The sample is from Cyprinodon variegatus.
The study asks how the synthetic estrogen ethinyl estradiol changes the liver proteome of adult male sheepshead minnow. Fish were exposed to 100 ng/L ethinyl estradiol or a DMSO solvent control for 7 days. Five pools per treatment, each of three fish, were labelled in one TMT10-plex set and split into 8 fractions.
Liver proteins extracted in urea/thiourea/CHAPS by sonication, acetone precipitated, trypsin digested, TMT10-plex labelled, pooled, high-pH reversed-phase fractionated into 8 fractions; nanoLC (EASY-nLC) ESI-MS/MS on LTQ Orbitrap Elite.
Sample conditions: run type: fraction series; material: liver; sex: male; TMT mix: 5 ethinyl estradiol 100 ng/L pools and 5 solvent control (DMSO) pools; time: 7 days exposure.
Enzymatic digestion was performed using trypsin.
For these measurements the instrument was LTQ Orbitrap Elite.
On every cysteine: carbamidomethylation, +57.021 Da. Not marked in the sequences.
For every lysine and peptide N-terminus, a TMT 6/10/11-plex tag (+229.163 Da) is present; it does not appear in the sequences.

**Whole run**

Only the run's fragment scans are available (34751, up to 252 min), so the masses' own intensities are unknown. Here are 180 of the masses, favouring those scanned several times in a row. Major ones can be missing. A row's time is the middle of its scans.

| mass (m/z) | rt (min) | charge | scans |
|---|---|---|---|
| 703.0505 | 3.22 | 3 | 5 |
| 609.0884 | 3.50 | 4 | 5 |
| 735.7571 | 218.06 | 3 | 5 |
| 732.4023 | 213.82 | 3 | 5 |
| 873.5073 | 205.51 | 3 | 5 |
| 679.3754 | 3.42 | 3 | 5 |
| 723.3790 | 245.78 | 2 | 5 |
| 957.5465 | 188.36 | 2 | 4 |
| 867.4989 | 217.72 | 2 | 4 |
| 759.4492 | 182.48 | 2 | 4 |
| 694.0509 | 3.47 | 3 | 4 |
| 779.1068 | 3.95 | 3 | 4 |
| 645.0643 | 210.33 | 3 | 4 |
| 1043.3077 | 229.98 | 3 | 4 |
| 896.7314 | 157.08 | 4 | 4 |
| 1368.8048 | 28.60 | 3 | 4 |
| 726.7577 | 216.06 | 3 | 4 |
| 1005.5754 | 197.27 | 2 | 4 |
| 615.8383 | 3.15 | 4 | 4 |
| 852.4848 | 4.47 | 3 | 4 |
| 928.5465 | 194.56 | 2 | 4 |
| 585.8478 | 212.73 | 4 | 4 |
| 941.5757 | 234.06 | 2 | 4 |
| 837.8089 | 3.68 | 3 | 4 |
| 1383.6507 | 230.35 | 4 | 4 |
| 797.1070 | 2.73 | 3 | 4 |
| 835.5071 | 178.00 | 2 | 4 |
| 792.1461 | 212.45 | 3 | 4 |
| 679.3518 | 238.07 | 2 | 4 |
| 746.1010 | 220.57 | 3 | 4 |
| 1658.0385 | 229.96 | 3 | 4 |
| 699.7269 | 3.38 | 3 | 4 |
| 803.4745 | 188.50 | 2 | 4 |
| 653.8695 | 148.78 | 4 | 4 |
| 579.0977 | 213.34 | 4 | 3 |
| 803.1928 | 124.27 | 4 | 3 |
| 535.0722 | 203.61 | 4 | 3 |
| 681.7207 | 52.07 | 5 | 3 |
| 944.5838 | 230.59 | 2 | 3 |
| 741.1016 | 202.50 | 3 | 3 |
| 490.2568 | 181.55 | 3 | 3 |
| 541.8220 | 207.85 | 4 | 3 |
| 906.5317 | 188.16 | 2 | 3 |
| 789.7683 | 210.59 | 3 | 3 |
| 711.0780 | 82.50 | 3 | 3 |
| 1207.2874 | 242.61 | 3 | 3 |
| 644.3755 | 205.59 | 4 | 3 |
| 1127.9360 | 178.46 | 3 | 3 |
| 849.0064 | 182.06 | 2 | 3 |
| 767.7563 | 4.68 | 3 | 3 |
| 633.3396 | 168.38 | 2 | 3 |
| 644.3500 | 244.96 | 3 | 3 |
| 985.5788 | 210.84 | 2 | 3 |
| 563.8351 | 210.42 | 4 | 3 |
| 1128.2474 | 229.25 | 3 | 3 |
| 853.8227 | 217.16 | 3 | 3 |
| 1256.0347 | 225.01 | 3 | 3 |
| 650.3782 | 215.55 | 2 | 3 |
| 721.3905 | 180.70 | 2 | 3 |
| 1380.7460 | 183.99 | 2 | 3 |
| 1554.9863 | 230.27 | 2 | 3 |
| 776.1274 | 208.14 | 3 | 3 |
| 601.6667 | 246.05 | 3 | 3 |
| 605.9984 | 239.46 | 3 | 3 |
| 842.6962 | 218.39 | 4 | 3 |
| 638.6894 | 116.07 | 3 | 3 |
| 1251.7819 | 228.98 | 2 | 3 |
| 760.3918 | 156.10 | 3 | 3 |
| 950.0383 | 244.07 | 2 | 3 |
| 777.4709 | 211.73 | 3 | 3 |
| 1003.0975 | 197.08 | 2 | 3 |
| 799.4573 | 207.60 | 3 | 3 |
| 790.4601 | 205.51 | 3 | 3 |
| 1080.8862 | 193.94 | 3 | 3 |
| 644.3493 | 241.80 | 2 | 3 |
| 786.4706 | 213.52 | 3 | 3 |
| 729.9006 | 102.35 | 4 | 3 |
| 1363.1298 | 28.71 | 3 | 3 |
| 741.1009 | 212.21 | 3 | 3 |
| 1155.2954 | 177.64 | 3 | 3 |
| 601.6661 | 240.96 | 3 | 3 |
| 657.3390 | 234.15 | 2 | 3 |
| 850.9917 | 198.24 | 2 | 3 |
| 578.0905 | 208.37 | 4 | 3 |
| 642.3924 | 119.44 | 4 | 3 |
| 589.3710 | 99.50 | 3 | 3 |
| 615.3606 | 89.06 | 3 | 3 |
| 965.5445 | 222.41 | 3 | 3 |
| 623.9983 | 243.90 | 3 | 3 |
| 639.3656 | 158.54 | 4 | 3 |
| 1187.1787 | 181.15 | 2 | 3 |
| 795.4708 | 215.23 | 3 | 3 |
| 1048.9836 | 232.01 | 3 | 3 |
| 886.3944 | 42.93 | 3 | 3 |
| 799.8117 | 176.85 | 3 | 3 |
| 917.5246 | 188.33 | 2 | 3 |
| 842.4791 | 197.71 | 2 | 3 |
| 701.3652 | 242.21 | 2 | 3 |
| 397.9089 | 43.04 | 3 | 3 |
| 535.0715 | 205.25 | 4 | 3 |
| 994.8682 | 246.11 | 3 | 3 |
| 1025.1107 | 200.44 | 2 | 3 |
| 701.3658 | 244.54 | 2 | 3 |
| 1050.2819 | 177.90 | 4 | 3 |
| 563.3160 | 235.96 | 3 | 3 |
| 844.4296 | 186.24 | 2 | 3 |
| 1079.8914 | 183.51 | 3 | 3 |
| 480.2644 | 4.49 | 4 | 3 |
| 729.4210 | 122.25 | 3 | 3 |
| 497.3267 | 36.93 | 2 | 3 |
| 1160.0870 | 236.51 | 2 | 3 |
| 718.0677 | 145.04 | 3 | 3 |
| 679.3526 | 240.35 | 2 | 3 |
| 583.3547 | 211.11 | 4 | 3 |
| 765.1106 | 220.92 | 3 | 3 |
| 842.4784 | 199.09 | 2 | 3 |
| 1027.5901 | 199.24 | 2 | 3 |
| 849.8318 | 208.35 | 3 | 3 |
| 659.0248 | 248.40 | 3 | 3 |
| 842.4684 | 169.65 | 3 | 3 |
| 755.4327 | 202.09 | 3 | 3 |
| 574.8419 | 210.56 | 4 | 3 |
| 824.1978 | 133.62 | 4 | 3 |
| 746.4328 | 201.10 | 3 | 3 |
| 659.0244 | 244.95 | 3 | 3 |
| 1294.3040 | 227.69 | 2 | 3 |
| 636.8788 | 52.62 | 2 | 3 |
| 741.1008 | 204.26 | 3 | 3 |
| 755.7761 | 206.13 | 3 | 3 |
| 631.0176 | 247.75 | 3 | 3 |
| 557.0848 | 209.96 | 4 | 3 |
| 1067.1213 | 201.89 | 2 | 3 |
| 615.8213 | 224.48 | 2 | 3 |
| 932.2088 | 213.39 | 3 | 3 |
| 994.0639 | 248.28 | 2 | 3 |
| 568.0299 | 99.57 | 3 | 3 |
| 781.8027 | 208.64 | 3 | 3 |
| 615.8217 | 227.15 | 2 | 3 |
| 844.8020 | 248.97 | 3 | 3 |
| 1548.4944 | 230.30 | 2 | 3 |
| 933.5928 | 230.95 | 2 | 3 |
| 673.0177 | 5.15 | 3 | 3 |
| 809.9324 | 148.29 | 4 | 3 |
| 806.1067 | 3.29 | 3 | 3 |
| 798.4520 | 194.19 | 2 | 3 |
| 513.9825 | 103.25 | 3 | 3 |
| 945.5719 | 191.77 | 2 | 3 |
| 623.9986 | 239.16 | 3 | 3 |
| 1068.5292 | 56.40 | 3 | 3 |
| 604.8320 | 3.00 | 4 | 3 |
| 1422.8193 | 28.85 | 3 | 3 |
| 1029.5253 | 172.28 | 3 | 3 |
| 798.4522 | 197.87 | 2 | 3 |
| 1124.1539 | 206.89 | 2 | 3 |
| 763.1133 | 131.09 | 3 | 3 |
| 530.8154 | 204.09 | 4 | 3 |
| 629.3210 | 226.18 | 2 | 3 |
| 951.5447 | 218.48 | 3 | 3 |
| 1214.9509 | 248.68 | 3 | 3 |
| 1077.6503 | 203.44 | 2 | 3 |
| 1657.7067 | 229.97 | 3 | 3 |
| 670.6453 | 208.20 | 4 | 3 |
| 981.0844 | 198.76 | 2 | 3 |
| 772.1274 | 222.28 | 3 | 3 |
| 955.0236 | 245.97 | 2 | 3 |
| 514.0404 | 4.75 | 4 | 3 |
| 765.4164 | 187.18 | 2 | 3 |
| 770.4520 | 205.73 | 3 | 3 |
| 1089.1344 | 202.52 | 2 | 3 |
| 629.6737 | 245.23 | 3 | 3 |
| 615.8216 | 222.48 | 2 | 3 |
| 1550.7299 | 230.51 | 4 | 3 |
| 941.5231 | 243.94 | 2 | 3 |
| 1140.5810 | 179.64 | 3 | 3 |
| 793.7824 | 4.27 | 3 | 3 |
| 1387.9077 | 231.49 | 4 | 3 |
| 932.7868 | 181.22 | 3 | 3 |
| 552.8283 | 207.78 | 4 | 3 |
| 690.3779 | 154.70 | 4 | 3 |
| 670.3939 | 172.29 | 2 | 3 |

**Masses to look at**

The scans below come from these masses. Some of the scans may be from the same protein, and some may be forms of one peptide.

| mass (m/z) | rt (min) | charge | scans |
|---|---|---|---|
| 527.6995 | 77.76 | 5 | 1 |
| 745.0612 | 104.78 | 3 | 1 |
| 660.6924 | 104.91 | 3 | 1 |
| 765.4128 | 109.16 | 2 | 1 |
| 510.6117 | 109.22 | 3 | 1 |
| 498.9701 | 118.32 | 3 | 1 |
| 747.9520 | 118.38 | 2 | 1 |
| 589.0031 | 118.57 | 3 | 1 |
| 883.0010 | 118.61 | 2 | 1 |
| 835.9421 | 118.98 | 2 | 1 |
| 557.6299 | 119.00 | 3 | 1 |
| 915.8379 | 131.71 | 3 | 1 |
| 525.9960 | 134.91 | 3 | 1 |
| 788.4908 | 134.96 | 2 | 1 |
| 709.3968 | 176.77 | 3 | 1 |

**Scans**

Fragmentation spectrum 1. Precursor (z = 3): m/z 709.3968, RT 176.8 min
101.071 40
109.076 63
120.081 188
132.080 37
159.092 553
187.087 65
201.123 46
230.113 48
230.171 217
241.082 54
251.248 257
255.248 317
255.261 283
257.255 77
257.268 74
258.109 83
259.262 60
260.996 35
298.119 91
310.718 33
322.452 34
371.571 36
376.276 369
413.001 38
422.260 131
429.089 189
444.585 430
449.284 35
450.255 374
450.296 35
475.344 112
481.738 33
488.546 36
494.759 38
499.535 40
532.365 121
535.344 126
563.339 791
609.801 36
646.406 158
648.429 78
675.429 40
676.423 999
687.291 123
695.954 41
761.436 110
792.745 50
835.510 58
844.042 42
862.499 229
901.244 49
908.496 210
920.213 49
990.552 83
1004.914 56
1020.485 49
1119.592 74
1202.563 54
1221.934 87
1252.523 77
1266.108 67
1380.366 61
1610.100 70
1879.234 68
Sequence: GYIIWQEVFDNGVK
Reliability: confident, 99%
Interpreted peaks:
101.071: immonium Q
120.081: immonium F
159.092: immonium W
230.113: internal-QE-CO
230.171: tag ion
258.109: internal-QE
376.276: y1
422.260: a2
450.255: b2
475.344: y2
532.365: y3
535.344: a3
563.339: b3
646.406: y4
648.429: a4
676.423: b4
761.436: y5
862.499: b5
908.496: y6
990.552: b6
1119.592: b7

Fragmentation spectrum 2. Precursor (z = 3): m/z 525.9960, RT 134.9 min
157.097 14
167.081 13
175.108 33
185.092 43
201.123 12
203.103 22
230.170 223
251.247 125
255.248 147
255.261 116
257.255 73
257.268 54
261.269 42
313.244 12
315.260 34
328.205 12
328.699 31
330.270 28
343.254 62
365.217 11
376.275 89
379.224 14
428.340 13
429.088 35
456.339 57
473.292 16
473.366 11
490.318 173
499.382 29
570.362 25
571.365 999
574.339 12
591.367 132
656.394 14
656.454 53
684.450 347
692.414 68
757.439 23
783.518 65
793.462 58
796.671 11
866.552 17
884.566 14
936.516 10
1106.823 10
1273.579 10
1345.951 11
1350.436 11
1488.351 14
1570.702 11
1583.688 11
Sequence: LLDIVTTTNK
Reliability: confident, 99%
Interpreted peaks:
175.108: internal-TT-CO
185.092: internal-TT-H2O
201.123: internal-VT
203.103: internal-TT
230.170: tag ion
315.260: a1
343.254: b1
376.275: y1
428.340: a2
456.339: b2
473.292: y2-NH3
490.318: y2
571.365: b3
574.339: y3-NH3
591.367: y3
656.454: a4
684.450: b4
692.414: y4
783.518: b5
793.462: y5
866.552: b6-H2O
884.566: b6

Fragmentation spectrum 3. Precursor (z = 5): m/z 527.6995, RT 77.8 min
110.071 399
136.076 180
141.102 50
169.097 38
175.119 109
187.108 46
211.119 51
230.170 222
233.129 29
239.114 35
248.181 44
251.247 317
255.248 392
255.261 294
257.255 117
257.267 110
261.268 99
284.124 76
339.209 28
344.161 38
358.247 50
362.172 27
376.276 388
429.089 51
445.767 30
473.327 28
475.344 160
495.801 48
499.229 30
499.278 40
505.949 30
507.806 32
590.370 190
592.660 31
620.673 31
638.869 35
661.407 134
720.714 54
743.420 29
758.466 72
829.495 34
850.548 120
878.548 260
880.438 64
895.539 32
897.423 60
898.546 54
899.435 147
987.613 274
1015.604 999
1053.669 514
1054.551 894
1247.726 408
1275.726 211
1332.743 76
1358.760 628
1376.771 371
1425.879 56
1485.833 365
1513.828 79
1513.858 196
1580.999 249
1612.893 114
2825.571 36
Sequence: KGAYHPYTHVYTPADVK
Reliability: confident, 98%
Interpreted peaks:
110.071: immonium H
136.076: immonium Y
141.102: internal-PA-CO
169.097: internal-PA
211.119: internal-TH-CO
230.170: tag ion
239.114: internal-TH
284.124: internal-PAD
339.209: b5+++
344.161: internal-PYT-H2O
358.247: b3++
362.172: internal-PYT
376.276: y1
475.344: y2
499.229: internal-HPYT
590.370: y3
592.660: b11+++
661.407: y4
720.714: b15+++
758.466: y5
878.548: b4
987.613: a5
1015.604: b5
1247.726: a7
1275.726: b7
1358.760: b8-H2O
1376.771: b8
1485.833: a9
1513.828: b9
1612.893: b10

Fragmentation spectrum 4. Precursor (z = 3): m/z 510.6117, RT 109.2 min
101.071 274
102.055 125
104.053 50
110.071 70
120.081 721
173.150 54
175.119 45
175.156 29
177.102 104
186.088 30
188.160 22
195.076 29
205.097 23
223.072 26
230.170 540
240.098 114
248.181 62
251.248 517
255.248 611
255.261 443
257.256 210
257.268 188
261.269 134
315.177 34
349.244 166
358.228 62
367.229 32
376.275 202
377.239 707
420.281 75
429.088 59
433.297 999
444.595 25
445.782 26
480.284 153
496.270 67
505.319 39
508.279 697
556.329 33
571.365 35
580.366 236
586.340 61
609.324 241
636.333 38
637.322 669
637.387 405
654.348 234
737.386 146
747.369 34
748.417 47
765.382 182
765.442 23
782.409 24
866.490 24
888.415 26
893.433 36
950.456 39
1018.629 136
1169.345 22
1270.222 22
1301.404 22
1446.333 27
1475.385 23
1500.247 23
Sequence: FMEQQGFGK
Reliability: confident, 99%
Interpreted peaks:
101.071: immonium Q
102.055: immonium E
104.053: immonium M
120.081: immonium F
177.102: internal-GF-CO
186.088: internal-QG
205.097: internal-GF
230.170: tag ion
349.244: a1
376.275: y1
377.239: b1
433.297: y2
480.284: a2
508.279: b2
580.366: y3
609.324: a3
637.322: b3
637.387: y4
737.386: a4
747.369: b4-H2O
748.417: y5-NH3
765.382: b4
765.442: y5
893.433: b5
950.456: b6

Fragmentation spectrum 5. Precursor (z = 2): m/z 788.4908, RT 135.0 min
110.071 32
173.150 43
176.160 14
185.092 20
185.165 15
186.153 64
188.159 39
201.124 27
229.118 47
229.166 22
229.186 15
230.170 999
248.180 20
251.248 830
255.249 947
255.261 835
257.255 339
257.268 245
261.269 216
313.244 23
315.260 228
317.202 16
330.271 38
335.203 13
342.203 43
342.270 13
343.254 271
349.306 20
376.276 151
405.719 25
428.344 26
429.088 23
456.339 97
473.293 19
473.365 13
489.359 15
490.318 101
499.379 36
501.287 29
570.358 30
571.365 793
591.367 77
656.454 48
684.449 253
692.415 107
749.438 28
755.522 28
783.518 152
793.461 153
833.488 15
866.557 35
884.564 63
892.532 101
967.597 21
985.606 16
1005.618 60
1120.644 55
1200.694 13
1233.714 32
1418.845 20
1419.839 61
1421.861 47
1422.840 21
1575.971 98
The same neutral mass as scan 2, in a different charge state and at about the same time. The peaks in common include scan 2's b4, b5, b6, y1, y2, y3, y4 and y5.
Sequence: LLDIVTTTNK
Reliability: confident, 99%
Interpreted peaks:
230.170: tag ion
315.260: a1
342.203: internal-LDI
343.254: b1
376.276: y1
428.344: a2
456.339: b2
473.293: y2-NH3
490.318: y2
571.365: b3
591.367: y3
656.454: a4
684.449: b4
692.415: y4
755.522: a5
783.518: b5
793.461: y5
866.557: b6-H2O
884.564: b6
892.532: y6
967.597: b7-H2O
985.606: b7
1005.618: y7
1120.644: y8
1200.694: b9
1575.971: precursor

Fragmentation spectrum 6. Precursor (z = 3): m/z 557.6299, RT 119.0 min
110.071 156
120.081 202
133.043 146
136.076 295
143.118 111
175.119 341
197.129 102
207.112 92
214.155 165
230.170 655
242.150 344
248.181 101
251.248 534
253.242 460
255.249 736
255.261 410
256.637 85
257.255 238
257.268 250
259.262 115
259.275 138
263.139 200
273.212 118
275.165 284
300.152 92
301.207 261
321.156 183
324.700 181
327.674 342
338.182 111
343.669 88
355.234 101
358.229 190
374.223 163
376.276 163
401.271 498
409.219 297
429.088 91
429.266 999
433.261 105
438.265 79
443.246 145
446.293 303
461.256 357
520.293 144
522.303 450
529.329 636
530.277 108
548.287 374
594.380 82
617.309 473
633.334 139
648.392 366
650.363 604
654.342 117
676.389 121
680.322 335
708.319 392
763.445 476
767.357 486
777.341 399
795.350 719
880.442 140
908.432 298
Sequence: SGSSCSLLQLAYR
Reliability: confident, 99%
Interpreted peaks:
133.043: immonium C(cam)
136.076: immonium Y
175.119: y1
230.170: tag ion
321.156: y2-NH3
338.182: y2
355.234: internal-LLQ
374.223: b2
409.219: y3
433.261: a3
443.246: b3-H2O
461.256: b3
520.293: a4
522.303: y4
530.277: b4-H2O
548.287: b4
633.334: y5-NH3
650.363: y5
680.322: a5
708.319: b5
763.445: y6
767.357: a6
777.341: b6-H2O
795.350: b6
880.442: a7
908.432: b7

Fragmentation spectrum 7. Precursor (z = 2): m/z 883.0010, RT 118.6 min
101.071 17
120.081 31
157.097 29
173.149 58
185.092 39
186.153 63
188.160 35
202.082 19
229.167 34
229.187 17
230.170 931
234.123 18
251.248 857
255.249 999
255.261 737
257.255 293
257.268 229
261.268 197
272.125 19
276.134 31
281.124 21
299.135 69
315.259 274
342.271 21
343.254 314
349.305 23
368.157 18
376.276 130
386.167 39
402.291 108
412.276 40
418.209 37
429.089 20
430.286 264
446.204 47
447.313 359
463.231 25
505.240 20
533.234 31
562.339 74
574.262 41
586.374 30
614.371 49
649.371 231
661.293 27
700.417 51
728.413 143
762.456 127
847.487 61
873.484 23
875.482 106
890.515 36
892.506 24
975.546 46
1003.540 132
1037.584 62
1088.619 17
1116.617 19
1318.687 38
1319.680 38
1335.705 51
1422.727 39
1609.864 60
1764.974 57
Sequence: LSPSNFQISDAK
Reliability: confident, 99%
Interpreted peaks:
101.071: immonium Q
120.081: immonium F
230.170: tag ion
272.125: internal-SPS
281.124: internal-PSN-H2O
299.135: internal-PSN
315.259: a1
343.254: b1
376.276: y1
386.167: internal-SPSN
402.291: a2
412.276: b2-H2O
430.286: b2
446.204: internal-PSNF
447.313: y2
562.339: y3
574.262: internal-PSNFQ
586.374: a4
614.371: b4
649.371: y4
700.417: a5
728.413: b5
762.456: y5
847.487: a6
873.484: y6-NH3
875.482: b6
890.515: y6
975.546: a7
1003.540: b7
1037.584: y7
1116.617: b8
1318.687: b10
1319.680: b10 M+1
1335.705: y10

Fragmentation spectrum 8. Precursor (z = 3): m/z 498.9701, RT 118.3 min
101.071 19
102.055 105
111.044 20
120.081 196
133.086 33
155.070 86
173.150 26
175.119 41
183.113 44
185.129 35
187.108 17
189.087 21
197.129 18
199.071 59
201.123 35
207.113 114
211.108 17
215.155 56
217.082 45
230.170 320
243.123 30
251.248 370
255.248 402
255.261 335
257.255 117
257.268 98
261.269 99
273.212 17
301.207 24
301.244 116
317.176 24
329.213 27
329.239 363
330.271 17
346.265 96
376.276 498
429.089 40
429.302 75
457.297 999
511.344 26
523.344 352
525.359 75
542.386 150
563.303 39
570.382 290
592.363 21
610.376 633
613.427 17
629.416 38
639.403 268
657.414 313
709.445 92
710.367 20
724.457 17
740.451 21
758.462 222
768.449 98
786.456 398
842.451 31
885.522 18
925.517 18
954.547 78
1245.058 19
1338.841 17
Sequence: VQISEVSFK
Reliability: confident, 99%
Interpreted peaks:
101.071: immonium Q
102.055: immonium E
120.081: immonium F
183.113: internal-IS-H2O
187.108: internal-VS
189.087: internal-SE-CO
199.071: internal-SE-H2O
201.123: internal-IS
217.082: internal-SE
230.170: tag ion
301.244: a1
329.239: b1
376.276: y1
429.302: a2
457.297: b2
523.344: y2
542.386: a3
570.382: b3
592.363: y3-H2O
610.376: y3
629.416: a4
639.403: b4-H2O
657.414: b4
709.445: y4
758.462: a5
768.449: b5-H2O
786.456: b5
885.522: b6
925.517: y6
954.547: b7-H2O

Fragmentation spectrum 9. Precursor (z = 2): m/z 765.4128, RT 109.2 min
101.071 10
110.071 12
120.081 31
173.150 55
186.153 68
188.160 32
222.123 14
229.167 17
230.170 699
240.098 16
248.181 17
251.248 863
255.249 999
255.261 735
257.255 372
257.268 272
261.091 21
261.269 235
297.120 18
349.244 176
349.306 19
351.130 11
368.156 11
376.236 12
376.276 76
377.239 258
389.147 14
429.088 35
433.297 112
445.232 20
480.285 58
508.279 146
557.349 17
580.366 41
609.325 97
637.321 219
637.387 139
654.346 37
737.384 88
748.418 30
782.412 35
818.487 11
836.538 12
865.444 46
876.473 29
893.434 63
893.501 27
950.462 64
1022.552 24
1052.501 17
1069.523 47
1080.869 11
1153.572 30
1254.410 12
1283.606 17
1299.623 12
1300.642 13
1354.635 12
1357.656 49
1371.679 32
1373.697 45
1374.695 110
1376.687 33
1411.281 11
Same neutral mass as scan 4, at another charge and at about the same time. Shared peaks include scan 4's b2, b3, b5, b6, y1, y2, y3 and y4.
Sequence: FMEQQGFGK
Reliability: confident, 99%
Interpreted peaks:
101.071: immonium Q
120.081: immonium F
230.170: tag ion
349.244: a1
376.276: y1
377.239: b1
389.147: internal-MEQ
433.297: y2
480.285: a2
508.279: b2
580.366: y3
609.325: a3
637.321: b3
637.387: y4
748.418: y5-NH3
865.444: a5
876.473: y6-NH3
893.434: b5
893.501: y6
950.462: b6
1022.552: y7

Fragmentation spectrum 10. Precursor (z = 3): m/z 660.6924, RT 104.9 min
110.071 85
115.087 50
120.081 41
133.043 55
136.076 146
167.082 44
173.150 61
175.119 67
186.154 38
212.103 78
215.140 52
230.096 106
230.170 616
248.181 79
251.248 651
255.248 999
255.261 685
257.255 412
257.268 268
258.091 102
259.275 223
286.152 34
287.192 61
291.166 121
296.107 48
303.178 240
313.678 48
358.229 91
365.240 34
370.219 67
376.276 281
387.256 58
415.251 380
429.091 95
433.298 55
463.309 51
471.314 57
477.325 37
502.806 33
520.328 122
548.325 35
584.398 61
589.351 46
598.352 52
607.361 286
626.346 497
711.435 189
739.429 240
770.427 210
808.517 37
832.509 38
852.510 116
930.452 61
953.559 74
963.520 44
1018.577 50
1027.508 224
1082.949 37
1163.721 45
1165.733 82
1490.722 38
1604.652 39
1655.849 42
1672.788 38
Sequence: GQPNLLTPCYSGSK
Reliability: confident, 99%
Interpreted peaks:
133.043: immonium C(cam)
136.076: immonium Y
230.170: tag ion
287.192: b1
376.276: y1
387.256: a2
415.251: b2
463.309: y2
520.328: y3
589.351: y4-H2O
598.352: a4
607.361: y4
626.346: b4
711.435: a5
739.429: b5
770.427: y5
852.510: b6
930.452: y6
953.559: b7
1027.508: y7

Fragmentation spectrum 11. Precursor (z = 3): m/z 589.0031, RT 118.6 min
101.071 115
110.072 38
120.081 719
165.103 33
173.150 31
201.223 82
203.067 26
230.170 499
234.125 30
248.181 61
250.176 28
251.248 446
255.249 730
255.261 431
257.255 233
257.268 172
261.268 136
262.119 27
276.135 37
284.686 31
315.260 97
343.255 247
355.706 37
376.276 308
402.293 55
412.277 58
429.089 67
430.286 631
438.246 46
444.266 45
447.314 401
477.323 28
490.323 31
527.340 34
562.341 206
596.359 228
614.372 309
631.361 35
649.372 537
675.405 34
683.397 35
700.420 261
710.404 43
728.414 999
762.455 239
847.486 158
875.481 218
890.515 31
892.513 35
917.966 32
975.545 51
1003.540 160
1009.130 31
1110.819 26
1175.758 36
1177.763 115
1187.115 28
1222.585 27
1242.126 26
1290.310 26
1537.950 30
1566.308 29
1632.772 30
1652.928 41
Same neutral mass as scan 7, in a different charge state and at about the same time. Recurring here: that scan's b6, b7, y1, y2, y3, y4, y5 and y6.
Sequence: LSPSNFQISDAK
Reliability: confident, 99%
Interpreted peaks:
101.071: immonium Q
120.081: immonium F
203.067: internal-SD
230.170: tag ion
234.125: internal-NF-CO
262.119: internal-NF
276.135: internal-FQ
315.260: a1
343.255: b1
376.276: y1
402.293: a2
412.277: b2-H2O
430.286: b2
447.314: y2
527.340: b3
562.341: y3
596.359: b4-H2O
614.372: b4
631.361: y4-H2O
649.372: y4
700.420: a5
710.404: b5-H2O
728.414: b5
762.455: y5
847.486: a6
875.481: b6
890.515: y6
975.545: a7
1003.540: b7

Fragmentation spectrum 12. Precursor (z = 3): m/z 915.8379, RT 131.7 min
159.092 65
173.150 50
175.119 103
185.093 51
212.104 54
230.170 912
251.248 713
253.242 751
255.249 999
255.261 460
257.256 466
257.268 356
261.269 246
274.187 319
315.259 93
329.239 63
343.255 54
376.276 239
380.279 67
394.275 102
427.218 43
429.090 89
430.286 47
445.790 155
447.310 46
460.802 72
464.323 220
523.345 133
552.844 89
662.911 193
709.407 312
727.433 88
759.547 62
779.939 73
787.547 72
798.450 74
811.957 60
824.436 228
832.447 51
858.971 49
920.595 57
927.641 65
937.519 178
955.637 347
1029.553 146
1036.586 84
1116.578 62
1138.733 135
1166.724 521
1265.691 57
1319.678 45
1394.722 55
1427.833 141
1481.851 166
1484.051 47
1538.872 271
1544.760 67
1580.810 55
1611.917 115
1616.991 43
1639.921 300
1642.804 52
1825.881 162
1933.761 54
Sequence: VSFKPSPPEMASPSIEITDVR
Reliability: probable, 90%
Interpreted peaks:
175.119: y1
230.170: tag ion
274.187: y2
329.239: b1
460.802: b4++
552.844: b6++
779.939: b10++
858.971: b12++
920.595: b4
1029.553: y9
1116.578: y10
1427.833: b9
1544.760: y14
1611.917: b11-H2O
1825.881: y17

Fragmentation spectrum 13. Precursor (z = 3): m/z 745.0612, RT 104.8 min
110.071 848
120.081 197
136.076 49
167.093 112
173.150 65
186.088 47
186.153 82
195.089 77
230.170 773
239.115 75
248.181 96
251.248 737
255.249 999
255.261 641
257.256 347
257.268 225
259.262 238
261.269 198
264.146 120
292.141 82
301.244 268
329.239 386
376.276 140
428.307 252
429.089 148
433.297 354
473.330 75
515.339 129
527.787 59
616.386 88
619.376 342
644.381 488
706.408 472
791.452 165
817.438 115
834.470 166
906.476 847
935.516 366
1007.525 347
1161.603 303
Sequence: VVSEFDTPGHTQSWGK
Reliability: confident, 99%
Interpreted peaks:
110.071: immonium H
120.081: immonium F
167.093: internal-GH-CO
195.089: internal-GH
230.170: tag ion
239.115: internal-HT
292.141: internal-PGH
301.244: a1
329.239: b1
376.276: y1
428.307: b2
433.297: y2
515.339: b3
527.787: y7-H2O++
616.386: a4
619.376: y3
644.381: b4
706.408: y4
791.452: b5
817.438: y5-NH3
834.470: y5
906.476: b6
935.516: y6
1007.525: b7
1161.603: b9

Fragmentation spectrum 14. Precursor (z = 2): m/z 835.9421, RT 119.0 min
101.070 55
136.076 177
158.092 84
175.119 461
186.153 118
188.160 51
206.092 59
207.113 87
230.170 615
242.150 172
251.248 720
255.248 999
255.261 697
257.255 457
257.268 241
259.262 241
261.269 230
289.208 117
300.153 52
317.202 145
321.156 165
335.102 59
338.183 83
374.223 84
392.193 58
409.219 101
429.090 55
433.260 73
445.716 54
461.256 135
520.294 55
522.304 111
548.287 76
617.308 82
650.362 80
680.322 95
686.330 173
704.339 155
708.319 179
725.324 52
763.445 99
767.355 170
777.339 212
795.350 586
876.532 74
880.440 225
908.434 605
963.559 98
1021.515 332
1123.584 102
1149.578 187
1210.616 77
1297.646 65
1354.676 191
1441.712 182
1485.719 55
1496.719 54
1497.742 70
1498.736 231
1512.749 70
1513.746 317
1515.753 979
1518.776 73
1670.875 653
The same neutral mass as scan 6, in a different charge state and at about the same time. The peaks in common include scan 6's b6, b7, y1, y2, y3, y4, y5 and y6.
Sequence: SGSSCSLLQLAYR
Reliability: confident, 99%
Interpreted peaks:
101.070: immonium Q
136.076: immonium Y
158.092: y1-NH3
175.119: y1
230.170: tag ion
289.208: a1
317.202: b1
321.156: y2-NH3
335.102: internal-SSC
338.183: y2
374.223: b2
392.193: y3-NH3
409.219: y3
433.260: a3
461.256: b3
520.294: a4
522.304: y4
548.287: b4
650.362: y5
680.322: a5
708.319: b5
763.445: y6
767.355: a6
777.339: b6-H2O
795.350: b6
876.532: y7
880.440: a7
908.434: b7
963.559: y8
1021.515: b8
1123.584: y9
1149.578: b9
1210.616: y10
1297.646: y11
1354.676: y12
1670.875: precursor

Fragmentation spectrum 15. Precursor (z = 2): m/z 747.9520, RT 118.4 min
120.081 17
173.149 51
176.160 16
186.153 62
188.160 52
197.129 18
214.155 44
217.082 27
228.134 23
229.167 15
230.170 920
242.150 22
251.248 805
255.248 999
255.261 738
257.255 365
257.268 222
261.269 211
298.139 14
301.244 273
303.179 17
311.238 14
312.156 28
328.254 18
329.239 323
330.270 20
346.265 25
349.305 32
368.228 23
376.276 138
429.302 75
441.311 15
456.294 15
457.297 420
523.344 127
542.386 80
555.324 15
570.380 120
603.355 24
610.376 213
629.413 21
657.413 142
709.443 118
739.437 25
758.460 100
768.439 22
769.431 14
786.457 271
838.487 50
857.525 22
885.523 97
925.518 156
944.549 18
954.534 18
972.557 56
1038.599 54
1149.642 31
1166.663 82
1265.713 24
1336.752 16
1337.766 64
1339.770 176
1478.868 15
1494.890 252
Same neutral mass as scan 8, in a different charge state and at about the same time. Shared peaks include scan 8's b4, b5, b6, y1, y2, y3, y4 and y6.
Sequence: VQISEVSFK
Reliability: confident, 99%
Interpreted peaks:
120.081: immonium F
230.170: tag ion
301.244: a1
329.239: b1
376.276: y1
429.302: a2
457.297: b2
523.344: y2
542.386: a3
570.380: b3
610.376: y3
657.413: b4
709.443: y4
739.437: precursor-NH3++
758.460: a5
768.439: b5-H2O
769.431: b5-NH3
786.457: b5
838.487: y5
857.525: a6
885.523: b6
925.518: y6
972.557: b7
1038.599: y7
1149.642: y8-NH3
1166.663: y8
1494.890: precursor

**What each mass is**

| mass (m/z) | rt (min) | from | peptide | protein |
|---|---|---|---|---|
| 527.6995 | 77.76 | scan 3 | KGAYHPYTHVYTPADVK | Beta-hexosaminidase (A0A3Q2CRX3) |
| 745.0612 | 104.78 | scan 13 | VVSEFDTPGHTQSWGK | Beta-hexosaminidase (A0A3Q2CRX3) |
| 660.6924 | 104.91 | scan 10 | GQPNLLTPCYSGSK | Beta-hexosaminidase (A0A3Q2CRX3) |
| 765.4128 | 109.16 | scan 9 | FMEQQGFGK | Beta-hexosaminidase (A0A3Q2CRX3) |
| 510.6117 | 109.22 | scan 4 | FMEQQGFGK | Beta-hexosaminidase (A0A3Q2CRX3) |
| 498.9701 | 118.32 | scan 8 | VQISEVSFK | Beta-hexosaminidase (A0A3Q2CRX3) |
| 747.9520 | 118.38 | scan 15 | VQISEVSFK | Beta-hexosaminidase (A0A3Q2CRX3) |
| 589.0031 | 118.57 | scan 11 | LSPSNFQISDAK | Beta-hexosaminidase (A0A3Q2CRX3) |
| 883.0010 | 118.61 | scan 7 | LSPSNFQISDAK | Beta-hexosaminidase (A0A3Q2CRX3) |
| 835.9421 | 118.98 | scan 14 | SGSSCSLLQLAYR | Beta-hexosaminidase (A0A3Q2CRX3) |
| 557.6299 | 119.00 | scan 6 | SGSSCSLLQLAYR | Beta-hexosaminidase (A0A3Q2CRX3) |
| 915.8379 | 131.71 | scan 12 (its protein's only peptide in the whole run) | VSFKPSPPEMASPSIEITDVR | Si:ch73-22o12.1 (A0A3Q2GR73) (rests on one peptide) |
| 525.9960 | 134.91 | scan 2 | LLDIVTTTNK | Beta-hexosaminidase (A0A3Q2CRX3) |
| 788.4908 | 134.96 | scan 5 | LLDIVTTTNK | Beta-hexosaminidase (A0A3Q2CRX3) |
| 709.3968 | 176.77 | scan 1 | GYIIWQEVFDNGVK | Beta-hexosaminidase (A0A3Q2CRX3) |

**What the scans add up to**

- Scans 1, 2, 3, 4, 5, 6, 7, 8, 9, 10, 11, 13, 14 and 15: 9 peptides of Beta-hexosaminidase (A0A3Q2CRX3). These scans cover residues 48-68, 72-84, 242-258, 271-300, 356-364 and 377-400 of its 546 residues.